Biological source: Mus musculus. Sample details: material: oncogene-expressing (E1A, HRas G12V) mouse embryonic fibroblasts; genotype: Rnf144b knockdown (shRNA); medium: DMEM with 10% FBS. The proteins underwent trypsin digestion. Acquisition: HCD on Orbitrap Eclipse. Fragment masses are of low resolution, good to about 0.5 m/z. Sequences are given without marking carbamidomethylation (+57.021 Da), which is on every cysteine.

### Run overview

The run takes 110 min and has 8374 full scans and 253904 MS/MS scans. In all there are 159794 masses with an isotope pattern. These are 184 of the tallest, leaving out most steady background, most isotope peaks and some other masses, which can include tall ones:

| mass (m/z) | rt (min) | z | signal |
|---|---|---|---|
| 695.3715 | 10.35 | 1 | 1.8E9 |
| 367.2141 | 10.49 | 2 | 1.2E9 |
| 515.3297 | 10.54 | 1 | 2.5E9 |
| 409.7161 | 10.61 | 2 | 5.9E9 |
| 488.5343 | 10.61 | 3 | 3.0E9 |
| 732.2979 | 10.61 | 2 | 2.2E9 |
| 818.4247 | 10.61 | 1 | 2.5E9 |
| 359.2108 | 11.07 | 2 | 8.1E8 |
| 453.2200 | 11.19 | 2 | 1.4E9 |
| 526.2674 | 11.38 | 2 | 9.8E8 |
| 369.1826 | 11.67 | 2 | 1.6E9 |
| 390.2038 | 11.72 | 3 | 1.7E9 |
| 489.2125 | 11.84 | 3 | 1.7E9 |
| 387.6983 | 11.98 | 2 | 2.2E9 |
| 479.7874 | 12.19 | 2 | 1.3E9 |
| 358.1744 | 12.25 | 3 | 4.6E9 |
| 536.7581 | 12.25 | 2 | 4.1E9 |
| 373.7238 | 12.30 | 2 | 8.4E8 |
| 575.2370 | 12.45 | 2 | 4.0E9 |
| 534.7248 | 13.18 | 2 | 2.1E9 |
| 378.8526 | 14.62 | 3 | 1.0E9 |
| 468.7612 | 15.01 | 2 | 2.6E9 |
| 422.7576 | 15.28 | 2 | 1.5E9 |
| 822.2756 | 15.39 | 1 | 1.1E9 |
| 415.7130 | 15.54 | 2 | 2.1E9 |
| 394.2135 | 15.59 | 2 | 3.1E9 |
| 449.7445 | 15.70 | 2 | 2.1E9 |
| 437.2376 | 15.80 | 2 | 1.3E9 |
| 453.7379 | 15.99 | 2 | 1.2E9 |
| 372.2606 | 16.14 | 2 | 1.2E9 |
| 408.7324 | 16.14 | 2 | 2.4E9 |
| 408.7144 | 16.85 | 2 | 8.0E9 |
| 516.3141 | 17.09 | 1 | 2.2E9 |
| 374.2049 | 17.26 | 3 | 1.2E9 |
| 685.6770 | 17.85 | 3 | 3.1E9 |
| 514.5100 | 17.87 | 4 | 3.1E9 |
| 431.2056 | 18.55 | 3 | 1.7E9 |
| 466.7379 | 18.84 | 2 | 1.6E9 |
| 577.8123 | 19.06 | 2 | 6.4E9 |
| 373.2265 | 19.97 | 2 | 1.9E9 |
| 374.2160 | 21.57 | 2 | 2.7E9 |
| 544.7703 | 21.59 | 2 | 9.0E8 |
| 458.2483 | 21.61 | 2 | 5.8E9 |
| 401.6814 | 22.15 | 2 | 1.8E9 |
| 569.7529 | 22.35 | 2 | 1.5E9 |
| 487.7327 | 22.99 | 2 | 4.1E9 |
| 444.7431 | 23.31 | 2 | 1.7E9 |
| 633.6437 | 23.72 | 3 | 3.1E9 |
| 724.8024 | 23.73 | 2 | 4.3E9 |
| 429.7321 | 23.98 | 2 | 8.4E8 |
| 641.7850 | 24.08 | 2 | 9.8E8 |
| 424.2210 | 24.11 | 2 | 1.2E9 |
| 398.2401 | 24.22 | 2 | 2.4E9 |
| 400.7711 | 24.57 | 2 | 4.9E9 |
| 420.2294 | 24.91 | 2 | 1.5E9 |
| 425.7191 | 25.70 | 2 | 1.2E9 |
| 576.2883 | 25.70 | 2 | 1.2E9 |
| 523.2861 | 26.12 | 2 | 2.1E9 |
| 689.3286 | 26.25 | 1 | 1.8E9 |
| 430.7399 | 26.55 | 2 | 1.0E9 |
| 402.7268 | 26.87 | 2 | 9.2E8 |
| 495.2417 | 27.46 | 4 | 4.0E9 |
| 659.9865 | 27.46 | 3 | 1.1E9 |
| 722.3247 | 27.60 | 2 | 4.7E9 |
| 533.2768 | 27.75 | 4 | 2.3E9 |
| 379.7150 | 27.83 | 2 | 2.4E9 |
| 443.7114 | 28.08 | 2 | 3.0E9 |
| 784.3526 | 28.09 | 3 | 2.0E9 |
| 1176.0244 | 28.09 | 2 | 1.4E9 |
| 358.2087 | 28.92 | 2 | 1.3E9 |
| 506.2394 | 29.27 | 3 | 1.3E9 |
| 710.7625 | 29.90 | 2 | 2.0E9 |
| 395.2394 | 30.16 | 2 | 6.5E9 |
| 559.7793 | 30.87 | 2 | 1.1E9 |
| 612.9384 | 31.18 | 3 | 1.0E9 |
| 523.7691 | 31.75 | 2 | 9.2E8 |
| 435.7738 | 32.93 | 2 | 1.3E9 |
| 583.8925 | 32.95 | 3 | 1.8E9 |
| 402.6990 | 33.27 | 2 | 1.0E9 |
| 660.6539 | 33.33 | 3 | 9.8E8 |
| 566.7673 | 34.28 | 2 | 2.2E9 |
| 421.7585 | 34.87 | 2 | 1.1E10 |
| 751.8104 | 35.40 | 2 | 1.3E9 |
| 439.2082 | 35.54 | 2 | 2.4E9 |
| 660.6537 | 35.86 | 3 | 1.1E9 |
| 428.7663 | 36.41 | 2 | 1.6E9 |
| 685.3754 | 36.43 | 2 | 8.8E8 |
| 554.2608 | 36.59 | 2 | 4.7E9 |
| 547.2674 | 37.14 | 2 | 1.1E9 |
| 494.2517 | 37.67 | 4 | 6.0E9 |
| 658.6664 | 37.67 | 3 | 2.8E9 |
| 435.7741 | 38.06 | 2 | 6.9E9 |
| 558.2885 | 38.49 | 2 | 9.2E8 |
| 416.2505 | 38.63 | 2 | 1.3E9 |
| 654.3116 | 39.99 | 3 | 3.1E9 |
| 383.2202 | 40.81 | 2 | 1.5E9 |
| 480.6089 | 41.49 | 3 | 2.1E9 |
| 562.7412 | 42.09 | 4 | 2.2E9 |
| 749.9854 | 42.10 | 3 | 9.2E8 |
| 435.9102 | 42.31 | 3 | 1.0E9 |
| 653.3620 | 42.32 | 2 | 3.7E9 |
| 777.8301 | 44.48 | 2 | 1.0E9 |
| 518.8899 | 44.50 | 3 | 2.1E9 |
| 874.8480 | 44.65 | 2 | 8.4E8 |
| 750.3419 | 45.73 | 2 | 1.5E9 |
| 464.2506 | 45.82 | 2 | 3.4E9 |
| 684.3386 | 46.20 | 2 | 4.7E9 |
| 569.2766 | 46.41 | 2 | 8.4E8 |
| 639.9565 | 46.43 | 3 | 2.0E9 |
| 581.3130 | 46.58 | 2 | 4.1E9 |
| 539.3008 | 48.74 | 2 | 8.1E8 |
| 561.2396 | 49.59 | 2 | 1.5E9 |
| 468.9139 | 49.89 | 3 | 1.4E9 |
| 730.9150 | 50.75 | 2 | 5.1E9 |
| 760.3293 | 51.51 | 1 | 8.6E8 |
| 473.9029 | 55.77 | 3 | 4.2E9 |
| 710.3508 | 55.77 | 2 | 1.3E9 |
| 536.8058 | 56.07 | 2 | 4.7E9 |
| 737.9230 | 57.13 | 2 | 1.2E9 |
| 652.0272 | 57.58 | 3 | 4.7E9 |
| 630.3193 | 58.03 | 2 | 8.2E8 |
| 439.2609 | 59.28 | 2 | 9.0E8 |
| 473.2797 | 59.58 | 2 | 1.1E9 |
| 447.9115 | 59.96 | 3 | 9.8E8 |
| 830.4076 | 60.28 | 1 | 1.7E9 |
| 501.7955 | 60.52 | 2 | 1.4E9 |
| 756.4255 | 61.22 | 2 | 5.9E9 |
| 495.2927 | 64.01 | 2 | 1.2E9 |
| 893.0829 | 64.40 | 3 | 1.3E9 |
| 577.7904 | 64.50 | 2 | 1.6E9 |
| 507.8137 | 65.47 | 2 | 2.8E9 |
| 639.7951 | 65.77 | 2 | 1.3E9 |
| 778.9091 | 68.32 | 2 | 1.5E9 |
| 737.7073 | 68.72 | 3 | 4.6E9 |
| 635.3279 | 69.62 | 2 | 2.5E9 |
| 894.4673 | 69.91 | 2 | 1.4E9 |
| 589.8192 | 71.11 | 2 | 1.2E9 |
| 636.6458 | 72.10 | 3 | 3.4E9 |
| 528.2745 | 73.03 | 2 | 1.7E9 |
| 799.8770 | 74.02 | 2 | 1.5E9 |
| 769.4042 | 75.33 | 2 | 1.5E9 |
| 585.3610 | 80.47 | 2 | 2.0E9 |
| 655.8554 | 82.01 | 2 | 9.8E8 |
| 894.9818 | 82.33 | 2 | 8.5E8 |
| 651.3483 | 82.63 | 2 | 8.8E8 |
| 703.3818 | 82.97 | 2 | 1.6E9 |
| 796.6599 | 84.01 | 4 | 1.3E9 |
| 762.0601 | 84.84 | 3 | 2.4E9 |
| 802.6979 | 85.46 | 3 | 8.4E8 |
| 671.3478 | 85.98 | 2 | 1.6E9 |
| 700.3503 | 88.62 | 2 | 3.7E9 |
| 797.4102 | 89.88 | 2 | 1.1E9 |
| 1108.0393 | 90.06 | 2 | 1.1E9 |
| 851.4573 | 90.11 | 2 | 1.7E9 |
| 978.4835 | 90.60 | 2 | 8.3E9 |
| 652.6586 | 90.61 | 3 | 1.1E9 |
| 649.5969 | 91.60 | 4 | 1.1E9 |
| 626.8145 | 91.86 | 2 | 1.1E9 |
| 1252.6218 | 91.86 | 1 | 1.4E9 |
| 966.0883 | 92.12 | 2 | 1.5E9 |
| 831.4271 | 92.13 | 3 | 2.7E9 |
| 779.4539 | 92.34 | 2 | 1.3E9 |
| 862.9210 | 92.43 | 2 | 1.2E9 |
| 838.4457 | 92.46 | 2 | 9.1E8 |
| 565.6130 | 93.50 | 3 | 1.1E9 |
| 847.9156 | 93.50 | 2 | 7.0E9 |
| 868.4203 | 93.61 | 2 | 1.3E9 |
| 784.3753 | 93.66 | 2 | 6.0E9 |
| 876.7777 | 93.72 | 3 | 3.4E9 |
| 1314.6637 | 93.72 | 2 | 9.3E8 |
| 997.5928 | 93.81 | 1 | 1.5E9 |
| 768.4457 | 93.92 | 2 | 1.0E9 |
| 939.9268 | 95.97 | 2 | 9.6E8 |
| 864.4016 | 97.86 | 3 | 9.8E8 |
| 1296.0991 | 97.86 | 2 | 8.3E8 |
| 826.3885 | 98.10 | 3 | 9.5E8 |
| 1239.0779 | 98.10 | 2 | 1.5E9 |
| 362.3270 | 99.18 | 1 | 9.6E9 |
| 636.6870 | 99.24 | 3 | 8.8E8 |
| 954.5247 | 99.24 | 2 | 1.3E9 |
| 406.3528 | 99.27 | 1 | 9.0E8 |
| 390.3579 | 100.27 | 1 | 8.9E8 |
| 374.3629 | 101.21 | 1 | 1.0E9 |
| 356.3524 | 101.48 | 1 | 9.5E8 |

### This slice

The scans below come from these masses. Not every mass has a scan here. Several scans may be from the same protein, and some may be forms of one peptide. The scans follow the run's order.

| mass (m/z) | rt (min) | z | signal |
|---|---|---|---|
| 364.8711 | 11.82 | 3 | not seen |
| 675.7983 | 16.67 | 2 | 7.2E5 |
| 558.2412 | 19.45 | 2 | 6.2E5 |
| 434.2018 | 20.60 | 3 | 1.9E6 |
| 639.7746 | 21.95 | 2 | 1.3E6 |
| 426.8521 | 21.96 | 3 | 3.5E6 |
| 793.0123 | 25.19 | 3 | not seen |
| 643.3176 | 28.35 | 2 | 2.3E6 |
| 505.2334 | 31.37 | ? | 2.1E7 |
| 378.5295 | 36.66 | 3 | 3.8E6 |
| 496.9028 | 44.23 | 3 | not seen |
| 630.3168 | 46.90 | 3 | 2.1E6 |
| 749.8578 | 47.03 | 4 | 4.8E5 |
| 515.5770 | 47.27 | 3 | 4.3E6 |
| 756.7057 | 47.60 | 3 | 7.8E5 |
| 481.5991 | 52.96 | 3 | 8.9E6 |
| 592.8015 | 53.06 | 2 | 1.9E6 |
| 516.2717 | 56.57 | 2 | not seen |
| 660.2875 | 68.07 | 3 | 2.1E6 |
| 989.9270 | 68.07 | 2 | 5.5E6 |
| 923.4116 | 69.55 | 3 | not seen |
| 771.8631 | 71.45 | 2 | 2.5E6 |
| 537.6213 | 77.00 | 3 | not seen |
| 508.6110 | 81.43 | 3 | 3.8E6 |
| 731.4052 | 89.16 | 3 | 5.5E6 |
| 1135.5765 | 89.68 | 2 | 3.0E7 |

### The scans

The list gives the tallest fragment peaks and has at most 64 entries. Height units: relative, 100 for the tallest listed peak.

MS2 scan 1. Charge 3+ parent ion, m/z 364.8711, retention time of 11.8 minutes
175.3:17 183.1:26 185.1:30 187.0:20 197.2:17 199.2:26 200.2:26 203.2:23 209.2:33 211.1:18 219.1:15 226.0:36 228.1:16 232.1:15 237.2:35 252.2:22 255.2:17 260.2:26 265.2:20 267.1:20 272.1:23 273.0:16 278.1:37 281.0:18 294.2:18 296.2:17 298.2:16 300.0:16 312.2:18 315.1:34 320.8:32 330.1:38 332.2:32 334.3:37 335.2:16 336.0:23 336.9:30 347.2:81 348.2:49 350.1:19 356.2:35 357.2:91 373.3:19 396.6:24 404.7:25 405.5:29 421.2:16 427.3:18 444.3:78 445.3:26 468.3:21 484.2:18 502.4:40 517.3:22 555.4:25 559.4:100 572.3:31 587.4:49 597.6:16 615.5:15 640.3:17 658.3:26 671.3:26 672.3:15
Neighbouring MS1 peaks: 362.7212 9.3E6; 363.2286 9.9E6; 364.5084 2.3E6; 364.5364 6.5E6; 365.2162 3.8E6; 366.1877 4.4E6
Suggested sequence: SPVHVQPTAR as its M+1 isotope (confidence 0.99)
From: AHNAK nucleoprotein 2 (Ahnak2, A0A7N9VR94)
Peak identities: y1 (175.3); b2 (185.1); y3 (347.2); b7(2+) (373.3); y7(2+) (404.7); b4 (421.2); y4 (444.3); y4 M+1 (445.3); y5 (572.3); y6 (671.3)

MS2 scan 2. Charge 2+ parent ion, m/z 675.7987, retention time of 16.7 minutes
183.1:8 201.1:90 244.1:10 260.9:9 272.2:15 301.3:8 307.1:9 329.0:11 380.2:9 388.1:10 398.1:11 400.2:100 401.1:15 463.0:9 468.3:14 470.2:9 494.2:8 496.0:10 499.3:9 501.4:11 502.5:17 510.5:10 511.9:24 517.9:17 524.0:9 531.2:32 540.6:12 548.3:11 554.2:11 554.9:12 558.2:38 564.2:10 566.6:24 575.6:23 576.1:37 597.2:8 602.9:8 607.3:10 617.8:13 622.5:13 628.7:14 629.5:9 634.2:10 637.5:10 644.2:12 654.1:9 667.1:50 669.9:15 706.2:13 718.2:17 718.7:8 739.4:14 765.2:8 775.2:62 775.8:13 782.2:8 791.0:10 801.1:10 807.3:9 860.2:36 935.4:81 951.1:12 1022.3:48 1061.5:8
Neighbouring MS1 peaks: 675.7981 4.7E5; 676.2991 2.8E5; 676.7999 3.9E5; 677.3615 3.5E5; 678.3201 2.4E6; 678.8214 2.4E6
Suggested sequence: SLAGSCGCGTPQR (confidence 0.99)
From: Formylglycine-generating enzyme (Sumf1, Q8R0F3)
Peak identities: b2-H2O (183.1); b2 (201.1); a3 (244.1); b3 (272.2); a4 (301.3); b4 (329.0); a5 or y7(2+) (388.1); b5-H2O (398.1); y3 (400.2); y3 M+1 (401.1); y8(2+) (468.3); y4 (501.4); y5 (558.2); b6 or y11(2+) (576.1); p-H2O(2+) (667.1); y6 (718.2); y7 (775.2); y8 (935.4); b10 (951.1); y9 (1022.3)

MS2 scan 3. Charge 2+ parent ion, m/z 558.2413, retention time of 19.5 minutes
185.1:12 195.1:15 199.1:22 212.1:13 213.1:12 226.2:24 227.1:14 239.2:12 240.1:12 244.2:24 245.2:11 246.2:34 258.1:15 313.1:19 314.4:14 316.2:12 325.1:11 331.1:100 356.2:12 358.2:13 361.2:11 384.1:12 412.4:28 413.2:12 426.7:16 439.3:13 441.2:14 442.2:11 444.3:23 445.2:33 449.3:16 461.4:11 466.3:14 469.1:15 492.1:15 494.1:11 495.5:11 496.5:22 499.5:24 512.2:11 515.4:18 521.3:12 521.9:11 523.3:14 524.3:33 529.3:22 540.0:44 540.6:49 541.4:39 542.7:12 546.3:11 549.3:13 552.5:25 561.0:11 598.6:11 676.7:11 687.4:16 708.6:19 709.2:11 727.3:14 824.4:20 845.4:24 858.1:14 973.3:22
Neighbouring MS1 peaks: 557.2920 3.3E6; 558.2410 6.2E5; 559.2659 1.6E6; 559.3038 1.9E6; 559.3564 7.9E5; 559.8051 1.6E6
Suggested sequence: AADGNYYN[Deamidated]AR (confidence 0.80)
From: D-glutamate cyclase, mitochondrial (Dglucy, Q8BH86), if the peptide is right
Peak identities: b3-H2O (240.1); y2 (246.2); b3 (258.1); y3 (361.2); y4 (524.3); p-H2O(2+) (549.3); y5 (687.4); y8 (973.3)

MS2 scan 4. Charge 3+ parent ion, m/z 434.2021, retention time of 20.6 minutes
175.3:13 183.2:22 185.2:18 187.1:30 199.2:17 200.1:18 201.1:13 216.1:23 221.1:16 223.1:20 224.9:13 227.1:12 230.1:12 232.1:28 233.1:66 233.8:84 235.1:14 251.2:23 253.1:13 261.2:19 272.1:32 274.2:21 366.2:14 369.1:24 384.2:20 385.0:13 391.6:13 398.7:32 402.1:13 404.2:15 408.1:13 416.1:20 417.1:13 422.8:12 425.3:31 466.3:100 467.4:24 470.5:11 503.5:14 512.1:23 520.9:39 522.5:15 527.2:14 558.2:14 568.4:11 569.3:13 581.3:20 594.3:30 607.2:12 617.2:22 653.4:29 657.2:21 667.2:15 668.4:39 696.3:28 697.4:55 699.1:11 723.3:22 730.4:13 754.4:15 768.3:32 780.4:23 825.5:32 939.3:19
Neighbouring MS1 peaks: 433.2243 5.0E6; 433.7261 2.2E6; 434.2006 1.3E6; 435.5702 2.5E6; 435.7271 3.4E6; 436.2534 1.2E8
Suggested sequence: LFTNEDDPHGR (confidence 0.99)
From: X-ray repair cross-complementing protein 6 (Xrcc6, P23475)
Peak identities: y2 (232.1); a2 or y6(3+) (233.1); y4(2+) (233.8); b2 (261.2); y3 (369.1); y4 (466.3); y4 M+1 (467.4); y8(2+) (470.5); y9(2+) (520.9); y5 (581.3); y10(2+) (594.3); y6 (696.3); y7 (825.5); y8 (939.3)

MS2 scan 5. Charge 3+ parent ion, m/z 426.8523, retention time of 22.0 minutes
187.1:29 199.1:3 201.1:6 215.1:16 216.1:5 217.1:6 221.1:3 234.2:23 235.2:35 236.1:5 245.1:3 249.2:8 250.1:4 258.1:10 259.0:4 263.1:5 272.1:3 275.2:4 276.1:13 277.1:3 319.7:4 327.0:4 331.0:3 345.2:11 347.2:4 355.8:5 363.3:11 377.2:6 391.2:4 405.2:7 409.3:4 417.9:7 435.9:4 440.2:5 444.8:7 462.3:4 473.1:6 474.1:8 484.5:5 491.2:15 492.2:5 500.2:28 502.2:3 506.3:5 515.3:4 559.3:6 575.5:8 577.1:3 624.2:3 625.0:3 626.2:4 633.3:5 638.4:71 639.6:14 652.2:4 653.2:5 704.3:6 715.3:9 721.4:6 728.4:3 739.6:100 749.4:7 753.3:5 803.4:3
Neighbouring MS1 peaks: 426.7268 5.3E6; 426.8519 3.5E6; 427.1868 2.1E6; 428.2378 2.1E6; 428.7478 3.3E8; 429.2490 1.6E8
Suggested sequence: DFQCEDHISK (confidence 0.98)
From: G kinase-anchoring protein 1 (Gkap1, Q9JMB0)
Peak identities: y2 (234.2); a2 (235.2); b2 (263.1); b4(2+) (276.1); y3 (347.2); a3 (363.3); b3 (391.2); y8-NH3(2+) or y8-H2O(2+) (500.2); y6 (728.4)

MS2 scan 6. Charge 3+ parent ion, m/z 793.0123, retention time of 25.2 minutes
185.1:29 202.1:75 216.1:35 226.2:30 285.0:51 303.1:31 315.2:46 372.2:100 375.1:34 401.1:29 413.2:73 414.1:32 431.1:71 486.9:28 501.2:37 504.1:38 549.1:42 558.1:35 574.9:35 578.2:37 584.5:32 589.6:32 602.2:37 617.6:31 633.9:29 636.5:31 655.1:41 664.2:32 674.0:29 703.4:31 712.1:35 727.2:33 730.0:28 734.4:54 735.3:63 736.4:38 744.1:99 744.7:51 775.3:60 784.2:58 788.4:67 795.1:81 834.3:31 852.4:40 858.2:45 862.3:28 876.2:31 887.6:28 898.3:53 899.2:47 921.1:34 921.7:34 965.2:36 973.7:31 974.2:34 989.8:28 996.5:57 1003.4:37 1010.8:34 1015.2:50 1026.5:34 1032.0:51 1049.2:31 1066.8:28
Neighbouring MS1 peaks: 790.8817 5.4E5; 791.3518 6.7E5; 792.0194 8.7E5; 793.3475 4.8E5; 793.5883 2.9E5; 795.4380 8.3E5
Suggested sequence: SNTQPSSCSSEVSKPDGAGEGPAQ (confidence 0.90)
From: Sequestosome-1 (Sqstm1, Q64337)
Peak identities: b2-NH3 (185.1); b2 (202.1); b3 (303.1); y3 (315.2); y4 (372.2); b4 (431.1); y5 (501.2); y6 (558.1); b8 (862.3); y10 (898.3); y20(2+) (974.2); b20(2+) (1003.4); y11 (1026.5); b21(2+) (1032.0)

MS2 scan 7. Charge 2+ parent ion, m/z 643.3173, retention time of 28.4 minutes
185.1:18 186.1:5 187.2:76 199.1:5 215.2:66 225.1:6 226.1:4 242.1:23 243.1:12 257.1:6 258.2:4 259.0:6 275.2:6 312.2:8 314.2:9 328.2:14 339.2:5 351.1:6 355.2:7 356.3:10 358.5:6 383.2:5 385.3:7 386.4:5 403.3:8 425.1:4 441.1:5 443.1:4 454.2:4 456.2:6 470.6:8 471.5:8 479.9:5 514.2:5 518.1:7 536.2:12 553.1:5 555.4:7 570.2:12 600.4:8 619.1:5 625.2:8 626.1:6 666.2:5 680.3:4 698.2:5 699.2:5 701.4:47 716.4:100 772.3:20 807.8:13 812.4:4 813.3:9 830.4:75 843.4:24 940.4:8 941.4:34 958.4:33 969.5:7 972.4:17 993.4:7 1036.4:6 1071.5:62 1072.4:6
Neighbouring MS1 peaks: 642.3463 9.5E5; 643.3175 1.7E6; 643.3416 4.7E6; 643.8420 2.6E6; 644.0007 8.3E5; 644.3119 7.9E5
Suggested sequence: ITLDCIMTYR (confidence 0.90)
From: Small subunit processome component 20 homolog (Utp20, Q5XG71)
Peak identities: a2 (187.2); b2 (215.2); b3 (328.2); y7(2+) (479.9); y8(2+) (536.2); y4 (570.2); b6 (716.4); y6 (843.4); y7-H2O (940.4); y7-NH3 (941.4); y7 (958.4); y8 (1071.5); y8 M+1 (1072.4)

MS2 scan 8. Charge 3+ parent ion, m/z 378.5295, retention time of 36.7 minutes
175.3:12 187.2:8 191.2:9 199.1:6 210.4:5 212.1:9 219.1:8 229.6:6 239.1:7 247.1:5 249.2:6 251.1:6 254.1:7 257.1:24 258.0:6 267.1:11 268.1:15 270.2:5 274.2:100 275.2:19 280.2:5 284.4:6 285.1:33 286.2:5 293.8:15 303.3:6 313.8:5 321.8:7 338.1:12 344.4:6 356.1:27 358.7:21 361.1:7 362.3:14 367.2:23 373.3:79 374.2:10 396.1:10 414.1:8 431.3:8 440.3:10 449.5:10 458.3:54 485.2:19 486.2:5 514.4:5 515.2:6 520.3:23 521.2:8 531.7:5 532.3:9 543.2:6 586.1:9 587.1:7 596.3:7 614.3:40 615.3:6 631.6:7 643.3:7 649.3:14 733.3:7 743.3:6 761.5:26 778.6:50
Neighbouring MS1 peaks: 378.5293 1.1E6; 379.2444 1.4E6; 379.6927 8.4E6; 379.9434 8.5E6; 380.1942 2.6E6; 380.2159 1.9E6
Suggested sequence: AFHEEFVVR (confidence 0.99)
From: RNA-binding protein FXR1 (Fxr1, Q61584)
Peak identities: y1 (175.3); a2 (191.2); b2 (219.1); y2-NH3 (257.1); y2 (274.2); b3-H2O (338.1); b3 (356.1); y3 (373.3); y3 M+1 (374.2); y7(2+) (458.3); b4 (485.2); b4 M+1 (486.2); y4 (520.3); y4 M+1 (521.2); y8(2+) (532.3); b5-H2O (596.3); b5 (614.3); b5 M+1 (615.3); y5 (649.3); b6-H2O (743.3); y6 (778.6)

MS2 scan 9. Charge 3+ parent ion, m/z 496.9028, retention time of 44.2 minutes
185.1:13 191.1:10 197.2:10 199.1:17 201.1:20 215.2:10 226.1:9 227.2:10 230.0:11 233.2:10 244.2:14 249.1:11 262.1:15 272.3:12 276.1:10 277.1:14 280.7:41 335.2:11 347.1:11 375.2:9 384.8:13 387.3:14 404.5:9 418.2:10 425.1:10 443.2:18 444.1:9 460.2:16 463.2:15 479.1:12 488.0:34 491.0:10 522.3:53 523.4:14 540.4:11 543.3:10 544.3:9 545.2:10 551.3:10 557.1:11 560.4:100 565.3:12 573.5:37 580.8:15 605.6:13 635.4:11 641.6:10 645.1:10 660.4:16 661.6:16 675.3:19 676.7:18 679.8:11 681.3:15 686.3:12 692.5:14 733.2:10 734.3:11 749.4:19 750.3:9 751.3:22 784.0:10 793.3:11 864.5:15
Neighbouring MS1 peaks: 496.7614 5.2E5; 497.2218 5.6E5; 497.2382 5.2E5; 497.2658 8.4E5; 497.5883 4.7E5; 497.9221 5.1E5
Suggested sequence: LLCEGLQDPQCR (confidence 0.99)
From: Ribonuclease inhibitor (Rnh1, Q91VI7)
Peak identities: b2 (227.2); y4(2+) (280.7); y2 (335.2); b3 (387.3); y3 (463.2); y4 (560.4); b5 (573.5); y5 (675.3)

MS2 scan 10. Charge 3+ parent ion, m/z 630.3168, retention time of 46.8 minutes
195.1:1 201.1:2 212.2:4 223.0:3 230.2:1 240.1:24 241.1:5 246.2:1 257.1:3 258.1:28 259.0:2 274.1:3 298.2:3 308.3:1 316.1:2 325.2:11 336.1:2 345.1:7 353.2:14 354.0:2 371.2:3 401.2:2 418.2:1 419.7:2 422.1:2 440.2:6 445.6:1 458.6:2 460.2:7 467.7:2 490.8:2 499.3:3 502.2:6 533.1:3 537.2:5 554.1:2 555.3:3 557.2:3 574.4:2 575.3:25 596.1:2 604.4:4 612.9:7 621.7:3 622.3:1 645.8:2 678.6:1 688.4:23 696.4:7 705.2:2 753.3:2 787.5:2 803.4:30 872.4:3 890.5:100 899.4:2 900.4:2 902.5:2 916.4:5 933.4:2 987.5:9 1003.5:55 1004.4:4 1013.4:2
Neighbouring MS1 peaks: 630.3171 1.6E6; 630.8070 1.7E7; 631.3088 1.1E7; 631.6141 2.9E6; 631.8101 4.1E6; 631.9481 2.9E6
Suggested sequence: WSADPLAPGAFCTQIVR (confidence 0.60)
From: AHNAK nucleoprotein 2 (Ahnak2, A0A7N9VR94), if the peptide is right
Peak identities: y4(2+) (258.1); b3 (345.1); b4 (460.2); b5 (557.2)

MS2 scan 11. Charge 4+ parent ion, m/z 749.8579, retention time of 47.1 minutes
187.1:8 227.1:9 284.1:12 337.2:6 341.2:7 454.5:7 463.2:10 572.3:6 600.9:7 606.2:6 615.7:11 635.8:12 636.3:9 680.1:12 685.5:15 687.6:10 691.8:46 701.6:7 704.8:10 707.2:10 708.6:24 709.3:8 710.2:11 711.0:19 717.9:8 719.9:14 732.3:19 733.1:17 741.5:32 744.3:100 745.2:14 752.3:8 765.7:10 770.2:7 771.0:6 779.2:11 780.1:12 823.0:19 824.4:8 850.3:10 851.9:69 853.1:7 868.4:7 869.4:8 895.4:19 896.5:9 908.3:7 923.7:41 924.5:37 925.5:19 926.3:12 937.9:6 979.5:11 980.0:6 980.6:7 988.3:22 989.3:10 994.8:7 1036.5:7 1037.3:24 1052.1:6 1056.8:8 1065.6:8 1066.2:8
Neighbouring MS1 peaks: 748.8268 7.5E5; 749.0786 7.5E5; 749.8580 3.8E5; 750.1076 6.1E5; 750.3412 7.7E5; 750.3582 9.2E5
Suggested sequence: EPTPSEQVGPEGSGSAAGESRPILTEEER (confidence 0.99)
From: UBX domain-containing protein 1 (Ubxn1, Q922Y1)
Peak identities: b2 (227.1); y11(2+) (680.1); y20(3+) (691.8); y12(2+) (708.6); y13(2+) (744.3); b7-NH3 (752.3); y14(2+) (779.2); y15(2+) (823.0); b8-H2O (850.3); y16(2+) (851.9); b8 (868.4); y17(2+) (895.4); y18(2+) (923.7); y19(2+) (988.3); y20(2+) (1036.5)

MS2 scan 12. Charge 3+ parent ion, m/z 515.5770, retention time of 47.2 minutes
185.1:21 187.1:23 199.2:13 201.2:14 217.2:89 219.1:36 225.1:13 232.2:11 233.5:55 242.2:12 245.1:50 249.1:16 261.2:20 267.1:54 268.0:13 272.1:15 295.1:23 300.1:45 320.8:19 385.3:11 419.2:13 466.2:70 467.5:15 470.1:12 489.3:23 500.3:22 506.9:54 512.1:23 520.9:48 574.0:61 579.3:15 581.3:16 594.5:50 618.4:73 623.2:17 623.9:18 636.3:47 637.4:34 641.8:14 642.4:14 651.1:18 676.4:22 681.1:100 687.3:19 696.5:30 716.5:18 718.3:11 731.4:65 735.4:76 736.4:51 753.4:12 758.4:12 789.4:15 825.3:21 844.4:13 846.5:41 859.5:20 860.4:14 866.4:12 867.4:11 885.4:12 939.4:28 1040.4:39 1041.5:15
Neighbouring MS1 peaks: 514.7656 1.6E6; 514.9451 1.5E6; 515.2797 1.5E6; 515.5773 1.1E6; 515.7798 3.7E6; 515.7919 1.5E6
Compared with scan 4, this peptide measures about 244.12 Da heavier. The peaks in common include scan 4's y2, y4, y5, y7, y8, y8(2+), y9(2+) and y10(2+).
Suggested sequence: IMLFTNEDDPHGR (confidence 0.99)
From: X-ray repair cross-complementing protein 6 (Xrcc6, P23475)
Peak identities: y3(2+) (185.1); a2 (217.2); y2 (232.2); b2 (245.1); y4 (466.2); y8(2+) (470.1); y9(2+) (520.9); y5 (581.3); y10(2+) (594.5); y11(2+) (651.1); y12(2+) (716.5); y7 (825.3); y8 (939.4); y9 (1040.4); y9 M+1 (1041.5)

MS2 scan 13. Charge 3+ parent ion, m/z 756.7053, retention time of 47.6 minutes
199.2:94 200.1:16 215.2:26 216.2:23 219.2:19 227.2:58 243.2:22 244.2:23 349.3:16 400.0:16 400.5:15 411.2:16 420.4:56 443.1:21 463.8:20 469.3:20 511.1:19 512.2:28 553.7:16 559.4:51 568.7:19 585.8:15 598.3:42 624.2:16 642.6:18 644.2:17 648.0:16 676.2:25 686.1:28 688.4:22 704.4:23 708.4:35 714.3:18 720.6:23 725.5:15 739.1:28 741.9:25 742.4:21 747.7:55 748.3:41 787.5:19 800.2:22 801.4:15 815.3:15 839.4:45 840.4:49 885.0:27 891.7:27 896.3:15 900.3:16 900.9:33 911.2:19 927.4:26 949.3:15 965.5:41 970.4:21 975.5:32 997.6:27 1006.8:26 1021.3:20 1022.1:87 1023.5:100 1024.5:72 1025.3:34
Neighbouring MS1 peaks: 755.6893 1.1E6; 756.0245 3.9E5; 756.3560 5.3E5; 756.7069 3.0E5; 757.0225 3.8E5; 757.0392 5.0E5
Suggested sequence: LLLEEDSQSTEPSPGLNSSHK (confidence 0.90)
From: Telomeric repeat-binding factor 2 (Terf2, O35144)
Peak identities: a2 (199.2); b2 (227.2); y8(2+) (420.4); y9(2+) (463.8); b4 (469.3); y10(2+) (512.2); b5 (598.3); y7 (742.4); b7 (800.2); y8 (839.4); y17(2+) (900.9); b9-H2O (997.6); y10 (1023.5); y10 M+1 (1024.5)

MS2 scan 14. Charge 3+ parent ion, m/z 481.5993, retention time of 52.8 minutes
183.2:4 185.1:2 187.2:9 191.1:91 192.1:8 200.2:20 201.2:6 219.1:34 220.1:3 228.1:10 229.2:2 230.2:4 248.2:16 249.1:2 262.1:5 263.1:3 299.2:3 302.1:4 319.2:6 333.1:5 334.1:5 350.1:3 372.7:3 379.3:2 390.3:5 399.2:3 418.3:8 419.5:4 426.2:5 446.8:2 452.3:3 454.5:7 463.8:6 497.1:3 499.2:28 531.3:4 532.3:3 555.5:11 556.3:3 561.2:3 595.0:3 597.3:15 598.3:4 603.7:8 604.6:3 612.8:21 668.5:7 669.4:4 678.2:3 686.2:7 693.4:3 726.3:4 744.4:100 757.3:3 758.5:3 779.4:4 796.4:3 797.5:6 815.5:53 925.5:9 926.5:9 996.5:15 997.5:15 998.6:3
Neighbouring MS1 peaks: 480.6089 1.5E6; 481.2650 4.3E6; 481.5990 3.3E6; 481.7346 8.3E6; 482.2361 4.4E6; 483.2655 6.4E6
Suggested sequence: unidentified

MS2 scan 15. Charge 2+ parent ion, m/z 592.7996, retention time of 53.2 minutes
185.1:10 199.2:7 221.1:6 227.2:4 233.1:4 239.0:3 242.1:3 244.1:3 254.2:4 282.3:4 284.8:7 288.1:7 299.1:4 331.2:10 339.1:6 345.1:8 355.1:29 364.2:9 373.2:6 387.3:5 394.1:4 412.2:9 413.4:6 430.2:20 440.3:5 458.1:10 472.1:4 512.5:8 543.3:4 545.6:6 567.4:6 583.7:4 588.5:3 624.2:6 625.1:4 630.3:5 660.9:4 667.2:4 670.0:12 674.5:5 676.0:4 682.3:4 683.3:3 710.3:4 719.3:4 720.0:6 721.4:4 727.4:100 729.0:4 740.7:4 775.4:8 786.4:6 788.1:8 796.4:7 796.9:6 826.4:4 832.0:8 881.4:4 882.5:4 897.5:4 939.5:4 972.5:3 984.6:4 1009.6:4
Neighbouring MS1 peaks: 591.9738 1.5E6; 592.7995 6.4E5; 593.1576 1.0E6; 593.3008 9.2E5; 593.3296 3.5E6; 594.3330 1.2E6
Suggested sequence: N[Deamidated]GDGLPSAVTPR (confidence 0.98)
From: Nucleoporin NUP188 (Nup188, Q6ZQH8)
Peak identities: y2-H2O (254.2); b3 (288.1); b4 (345.1); y3-H2O or y7-H2O(2+) (355.1); y7(2+) (364.2); y3 (373.2); a5 (430.2); b5 (458.1); y5 (543.3); b7-H2O (624.2); y6 (630.3); y7 (727.4); y9 (897.5)

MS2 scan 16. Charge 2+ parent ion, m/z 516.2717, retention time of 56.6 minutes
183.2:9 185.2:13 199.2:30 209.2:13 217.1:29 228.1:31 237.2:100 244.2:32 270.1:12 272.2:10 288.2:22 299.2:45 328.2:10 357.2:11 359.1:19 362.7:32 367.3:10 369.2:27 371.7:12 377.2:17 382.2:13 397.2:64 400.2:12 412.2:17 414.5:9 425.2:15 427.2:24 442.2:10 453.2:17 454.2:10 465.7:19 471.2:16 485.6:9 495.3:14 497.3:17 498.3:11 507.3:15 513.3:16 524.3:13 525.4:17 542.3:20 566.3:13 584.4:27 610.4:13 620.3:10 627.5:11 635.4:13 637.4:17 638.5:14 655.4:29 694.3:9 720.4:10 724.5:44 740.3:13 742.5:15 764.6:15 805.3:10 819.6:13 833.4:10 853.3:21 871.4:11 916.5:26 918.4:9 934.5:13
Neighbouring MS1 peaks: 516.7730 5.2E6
Suggested sequence: INALTAASEAA (confidence 0.99)
From: T-complex protein 1 subunit eta (Cct7, P80313)
Peak identities: b2 (228.1); b3 (299.2); y4 (377.2); b4 (412.2); b5-H2O (495.3); p-H2O(2+) (507.3); b5 (513.3); b6-H2O (566.3); b6 (584.4); y7 (620.3); b7-H2O (637.4); b7 (655.4); b8-H2O (724.5); b8 (742.5); b9 (871.4); y10 (918.4)

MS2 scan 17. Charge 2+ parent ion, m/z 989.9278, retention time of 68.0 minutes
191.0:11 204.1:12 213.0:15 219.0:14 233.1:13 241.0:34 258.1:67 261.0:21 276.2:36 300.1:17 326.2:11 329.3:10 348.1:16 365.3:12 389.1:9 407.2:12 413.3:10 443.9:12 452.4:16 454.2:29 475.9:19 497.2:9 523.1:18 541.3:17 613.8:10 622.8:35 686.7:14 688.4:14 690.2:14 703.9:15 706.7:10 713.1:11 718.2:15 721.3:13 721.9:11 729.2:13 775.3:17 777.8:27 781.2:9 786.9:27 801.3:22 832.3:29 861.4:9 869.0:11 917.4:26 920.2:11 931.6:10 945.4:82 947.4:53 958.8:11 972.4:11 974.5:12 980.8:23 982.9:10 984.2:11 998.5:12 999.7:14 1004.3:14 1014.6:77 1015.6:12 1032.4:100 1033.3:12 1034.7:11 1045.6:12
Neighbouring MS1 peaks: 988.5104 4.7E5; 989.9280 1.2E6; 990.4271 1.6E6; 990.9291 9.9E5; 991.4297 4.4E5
Suggested sequence: IFCCHGGLSPDLQSMEQ (confidence 0.99)
From: Serine/threonine-protein phosphatase PP1-alpha catalytic subunit (Ppp1ca, P62137) (or a close relative)
Peak identities: a2 (233.1); y2-H2O (258.1); b2 (261.0); y2 (276.2); y3 (407.2); b11(2+) (622.8); a5 (690.2); b5 (718.2); b6 (775.3); b7 (832.3); b8 (945.4); y8 (947.4); p-H2O(2+) (980.8); b9 (1032.4); b9 M+1 (1033.3)

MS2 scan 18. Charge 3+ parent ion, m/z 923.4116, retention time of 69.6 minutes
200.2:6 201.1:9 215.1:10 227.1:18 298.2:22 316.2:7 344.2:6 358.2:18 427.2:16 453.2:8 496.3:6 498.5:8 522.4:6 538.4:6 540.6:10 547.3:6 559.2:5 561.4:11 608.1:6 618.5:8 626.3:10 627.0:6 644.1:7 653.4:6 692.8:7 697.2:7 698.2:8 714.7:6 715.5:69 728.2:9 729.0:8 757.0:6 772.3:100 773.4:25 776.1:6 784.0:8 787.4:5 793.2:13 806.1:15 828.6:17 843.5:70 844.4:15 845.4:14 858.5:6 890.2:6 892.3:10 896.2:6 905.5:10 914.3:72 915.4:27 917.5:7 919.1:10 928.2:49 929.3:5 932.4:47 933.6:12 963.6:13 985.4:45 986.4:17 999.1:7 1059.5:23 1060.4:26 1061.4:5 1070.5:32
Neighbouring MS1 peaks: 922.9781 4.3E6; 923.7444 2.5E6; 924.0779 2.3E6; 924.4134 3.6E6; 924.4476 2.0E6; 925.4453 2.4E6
Suggested sequence: RFSFCFSPEPEAEAQAAAGPGPCER (confidence 0.99)
From: Sequestosome-1 (Sqstm1, Q64337)
Peak identities: y6(2+) (358.2); b4 (538.4); y4 (561.4); y5 (618.5); b5 (698.2); y6 (715.5); b12(2+) (728.2); y7 (772.3); y7 M+1 (773.4); b13-H2O(2+) (784.0); b13(2+) (793.2); y16(2+) (806.1); b14(2+) (828.6); y8 (843.5); y8 M+1 (844.4); b15(2+) (892.3); y9 (914.3); y9 M+1 (915.4); p-H2O(3+) (917.5); y18(2+) or b16-H2O(2+) (919.1); b16(2+) (928.2); b7 (932.4); b7 M+1 (933.6); b17(2+) (963.6); y10 (985.4); y10 M+1 (986.4); b18(2+) (999.1)

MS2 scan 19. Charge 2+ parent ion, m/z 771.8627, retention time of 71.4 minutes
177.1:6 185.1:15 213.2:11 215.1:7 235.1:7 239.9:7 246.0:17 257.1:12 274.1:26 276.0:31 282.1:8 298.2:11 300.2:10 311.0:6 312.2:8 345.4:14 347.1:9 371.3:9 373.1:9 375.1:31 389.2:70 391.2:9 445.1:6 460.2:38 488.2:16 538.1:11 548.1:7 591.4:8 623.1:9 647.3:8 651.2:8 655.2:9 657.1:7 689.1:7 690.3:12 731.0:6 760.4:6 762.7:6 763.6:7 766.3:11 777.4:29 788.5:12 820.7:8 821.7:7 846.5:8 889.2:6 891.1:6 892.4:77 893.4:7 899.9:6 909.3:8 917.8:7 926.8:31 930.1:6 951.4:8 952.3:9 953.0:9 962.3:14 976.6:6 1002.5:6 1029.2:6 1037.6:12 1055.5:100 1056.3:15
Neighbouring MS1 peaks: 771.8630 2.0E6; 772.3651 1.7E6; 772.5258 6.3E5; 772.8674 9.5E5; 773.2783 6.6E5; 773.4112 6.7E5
Suggested sequence: ICDVYN[Deamidated]SVMDVVK (confidence 0.99)
From: FACT complex subunit SPT16 (Supt16h, Q920B9)
Peak identities: a2 or y2 (246.0); b2-NH3 (257.1); b2 (274.1); b3 (389.2); y4 (460.2); b4 (488.2); y5 (591.4); b5 (651.2); y6 (690.3); y7-NH3 (760.4); b6 (766.3); y7 (777.4); y8 (892.4); y8 M+1 (893.4); b8 (952.3); y9 (1055.5); y9 M+1 (1056.3)

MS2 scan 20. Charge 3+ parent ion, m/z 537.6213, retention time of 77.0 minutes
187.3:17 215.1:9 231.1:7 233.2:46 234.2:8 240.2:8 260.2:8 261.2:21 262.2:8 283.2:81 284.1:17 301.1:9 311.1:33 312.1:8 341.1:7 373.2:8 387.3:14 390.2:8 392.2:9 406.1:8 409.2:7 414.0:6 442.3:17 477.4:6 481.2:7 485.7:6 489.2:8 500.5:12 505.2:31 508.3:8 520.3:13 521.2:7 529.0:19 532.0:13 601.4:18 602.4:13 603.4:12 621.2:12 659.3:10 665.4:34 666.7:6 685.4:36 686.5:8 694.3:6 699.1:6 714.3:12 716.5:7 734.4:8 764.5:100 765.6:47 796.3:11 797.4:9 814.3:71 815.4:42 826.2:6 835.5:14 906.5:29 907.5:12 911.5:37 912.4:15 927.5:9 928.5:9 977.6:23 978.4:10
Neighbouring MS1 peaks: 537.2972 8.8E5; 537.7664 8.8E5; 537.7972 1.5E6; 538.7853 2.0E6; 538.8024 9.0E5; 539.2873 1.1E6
Suggested sequence: GNENAN[Deamidated]GAPAITLLVR (confidence 0.30); alternatively GNEN[Deamidated]ANGAPAITLLVR (confidence 0.05)
The peaks do not settle the modification site.
From: FACT complex subunit SPT16 (Supt16h, Q920B9), if the peptide is right
Peak identities (top candidate): b3-H2O (283.2); b3 (301.1); y3 (387.3); b9(2+) (414.0); y8(2+) (442.3); y9(2+) (477.4); y4 (500.5); p-H2O(3+) (532.0); y5 or b6 (601.4); y6 (714.3); b9 (826.2)

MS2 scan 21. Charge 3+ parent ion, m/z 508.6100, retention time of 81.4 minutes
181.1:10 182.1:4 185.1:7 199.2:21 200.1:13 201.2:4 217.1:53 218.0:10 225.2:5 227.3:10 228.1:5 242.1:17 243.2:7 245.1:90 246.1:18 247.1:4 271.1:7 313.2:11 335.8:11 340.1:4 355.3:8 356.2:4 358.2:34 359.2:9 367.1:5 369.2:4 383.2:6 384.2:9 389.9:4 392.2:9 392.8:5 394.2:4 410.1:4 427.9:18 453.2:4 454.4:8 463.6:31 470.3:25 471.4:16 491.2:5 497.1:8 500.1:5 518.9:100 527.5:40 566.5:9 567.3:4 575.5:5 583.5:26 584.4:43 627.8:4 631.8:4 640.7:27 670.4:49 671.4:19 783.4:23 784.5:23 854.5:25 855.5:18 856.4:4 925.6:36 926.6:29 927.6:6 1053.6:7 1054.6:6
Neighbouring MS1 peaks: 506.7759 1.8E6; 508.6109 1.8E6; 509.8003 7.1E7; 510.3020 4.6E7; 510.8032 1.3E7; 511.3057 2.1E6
Suggested sequence: DELLQAALSLSHAR (confidence 0.99)
From: D-glutamate cyclase, mitochondrial (Dglucy, Q8BH86)
Peak identities: a2 (217.1); b2 (245.1); y6(2+) or b6(2+) (335.8); b3-H2O (340.1); b3 (358.2); b3 M+1 (359.2); y7(2+) (392.2); y8(2+) or b8(2+) (427.9); y9(2+) (463.6); y4 (470.3); y10(2+) (527.5); y5 (583.5); y12(2+) (640.7); y6 or b6 (670.4); y7 (783.4); y8 or b8 (854.5); y9 (925.6); y10 (1053.6)

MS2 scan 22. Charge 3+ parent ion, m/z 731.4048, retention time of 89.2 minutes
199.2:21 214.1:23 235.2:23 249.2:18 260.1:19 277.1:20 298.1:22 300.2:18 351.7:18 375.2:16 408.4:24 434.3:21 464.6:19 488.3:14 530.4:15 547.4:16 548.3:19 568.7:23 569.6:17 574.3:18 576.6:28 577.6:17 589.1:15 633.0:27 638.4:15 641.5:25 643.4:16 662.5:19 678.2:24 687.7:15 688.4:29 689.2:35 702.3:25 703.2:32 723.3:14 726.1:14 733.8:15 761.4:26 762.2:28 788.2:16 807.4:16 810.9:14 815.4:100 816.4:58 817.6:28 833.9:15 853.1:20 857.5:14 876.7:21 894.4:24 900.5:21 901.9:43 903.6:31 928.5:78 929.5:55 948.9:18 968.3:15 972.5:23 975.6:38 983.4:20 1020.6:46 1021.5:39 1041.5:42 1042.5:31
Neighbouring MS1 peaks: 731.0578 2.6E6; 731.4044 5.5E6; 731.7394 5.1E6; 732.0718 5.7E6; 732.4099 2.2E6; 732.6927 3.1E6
Suggested sequence: RFDEPGLILMGFKPTVMLK (confidence 0.99)
From: X-ray repair cross-complementing protein 6 (Xrcc6, P23475)
Peak identities: y2 (260.1); b6(2+) (351.7); b7(2+) (408.4); b4 (548.3); y10(2+) (576.6); y11(2+) (633.0); y6 (688.4); b12(2+) or y12(2+) (689.2); b6 (702.3); b7 (815.4); a8 (900.5); b16(2+) (901.9); b8 (928.5); b8 M+1 (929.5); y9 (1020.6); b9 (1041.5); b9 M+1 (1042.5)

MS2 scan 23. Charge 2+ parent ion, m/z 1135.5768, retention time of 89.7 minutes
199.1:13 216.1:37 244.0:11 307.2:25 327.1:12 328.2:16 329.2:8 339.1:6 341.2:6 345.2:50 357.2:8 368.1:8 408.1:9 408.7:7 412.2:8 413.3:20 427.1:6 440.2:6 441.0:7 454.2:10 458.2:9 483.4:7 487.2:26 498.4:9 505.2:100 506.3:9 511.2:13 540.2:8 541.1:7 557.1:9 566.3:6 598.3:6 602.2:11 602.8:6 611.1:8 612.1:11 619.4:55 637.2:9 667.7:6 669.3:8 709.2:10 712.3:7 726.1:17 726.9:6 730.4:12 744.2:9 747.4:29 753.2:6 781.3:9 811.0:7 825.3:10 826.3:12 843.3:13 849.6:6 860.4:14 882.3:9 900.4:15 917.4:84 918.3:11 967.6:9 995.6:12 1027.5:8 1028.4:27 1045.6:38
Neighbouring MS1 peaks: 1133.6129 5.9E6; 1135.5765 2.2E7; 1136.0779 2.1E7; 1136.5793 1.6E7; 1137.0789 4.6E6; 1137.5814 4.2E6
Suggested sequence: TNELGDGGVGLVLQGLQNPTCK (confidence 0.99)
From: Ribonuclease inhibitor (Rnh1, Q91VI7)
Peak identities: b2-NH3 (199.1); b2 (216.1); y2 (307.2); b3-H2O (327.1); b3-NH3 (328.2); b3 (345.2); y3 (408.1); b4-H2O (440.2); b4 (458.2); y4 (505.2); y4 M+1 (506.3); y5-NH3 or a6 (602.2); y5 (619.4); b7-H2O (669.3); y6-NH3 (730.4); b8 (744.2); y6 (747.4); b9-H2O (825.3); b9 (843.3); y7 (860.4); b10-H2O (882.3); b10 (900.4); y8 (917.4); y8 M+1 (918.3); b11-H2O (995.6); y9-H2O (1027.5); y9 (1045.6)

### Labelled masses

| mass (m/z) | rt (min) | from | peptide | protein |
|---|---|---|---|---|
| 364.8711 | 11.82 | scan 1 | SPVHVQPTAR as its M+1 isotope | Ahnak2 |
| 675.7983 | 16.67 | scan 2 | SLAGSCGCGTPQR | Sumf1 |
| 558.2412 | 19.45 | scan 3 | AADGNYYN[Deamidated]AR (uncertain) | Dglucy, if the peptide is right |
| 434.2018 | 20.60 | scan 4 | LFTNEDDPHGR | Xrcc6 |
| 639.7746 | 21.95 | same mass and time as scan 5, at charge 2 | DFQCEDHISK | Gkap1 |
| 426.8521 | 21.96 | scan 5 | DFQCEDHISK | Gkap1 |
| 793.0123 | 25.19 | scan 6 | SNTQPSSCSSEVSKPDGAGEGPAQ | Sqstm1 |
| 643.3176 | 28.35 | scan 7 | ITLDCIMTYR | Utp20 |
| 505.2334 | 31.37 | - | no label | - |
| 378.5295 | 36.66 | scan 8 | AFHEEFVVR | Fxr1 |
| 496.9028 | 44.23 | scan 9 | LLCEGLQDPQCR | Rnh1 |
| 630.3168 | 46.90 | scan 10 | WSADPLAPGAFCTQIVR (uncertain) | Ahnak2, if the peptide is right |
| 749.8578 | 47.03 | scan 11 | EPTPSEQVGPEGSGSAAGESRPILTEEER | Ubxn1 |
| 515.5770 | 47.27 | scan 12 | IMLFTNEDDPHGR | Xrcc6 |
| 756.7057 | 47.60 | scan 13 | LLLEEDSQSTEPSPGLNSSHK | Terf2 |
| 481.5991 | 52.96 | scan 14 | no label | - |
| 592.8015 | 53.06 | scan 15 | N[Deamidated]GDGLPSAVTPR | Nup188 |
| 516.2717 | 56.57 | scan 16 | INALTAASEAA | Cct7 |
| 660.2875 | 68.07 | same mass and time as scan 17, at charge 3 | IFCCHGGLSPDLQSMEQ | Ppp1ca (or a close relative) |
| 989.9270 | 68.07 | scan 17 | IFCCHGGLSPDLQSMEQ | Ppp1ca (or a close relative) |
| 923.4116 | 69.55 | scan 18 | RFSFCFSPEPEAEAQAAAGPGPCER | Sqstm1 |
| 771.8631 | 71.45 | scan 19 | ICDVYN[Deamidated]SVMDVVK | Supt16h |
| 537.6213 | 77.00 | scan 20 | GNENAN[Deamidated]GAPAITLLVR (only a guess) | Supt16h, if the peptide is right |
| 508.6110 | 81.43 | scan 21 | DELLQAALSLSHAR | Dglucy |
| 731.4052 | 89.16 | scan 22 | RFDEPGLILMGFKPTVMLK | Xrcc6 |
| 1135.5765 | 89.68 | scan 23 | TNELGDGGVGLVLQGLQNPTCK | Rnh1 |

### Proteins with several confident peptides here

- Scans 4, 12 and 22: 3 peptides of X-ray repair cross-complementing protein 6 (Xrcc6, P23475). These scans cover residues 164-176 and 337-355 of its 608 residues.
- Scans 6 and 18: 2 peptides of Sequestosome-1 (Sqstm1, Q64337). These scans cover residues 22-46 and 284-307 of its 442 residues.
- Scans 9 and 23: 2 peptides of Ribonuclease inhibitor (Rnh1, Q91VI7). These scans cover residues 60-81 and 127-138 of its 456 residues.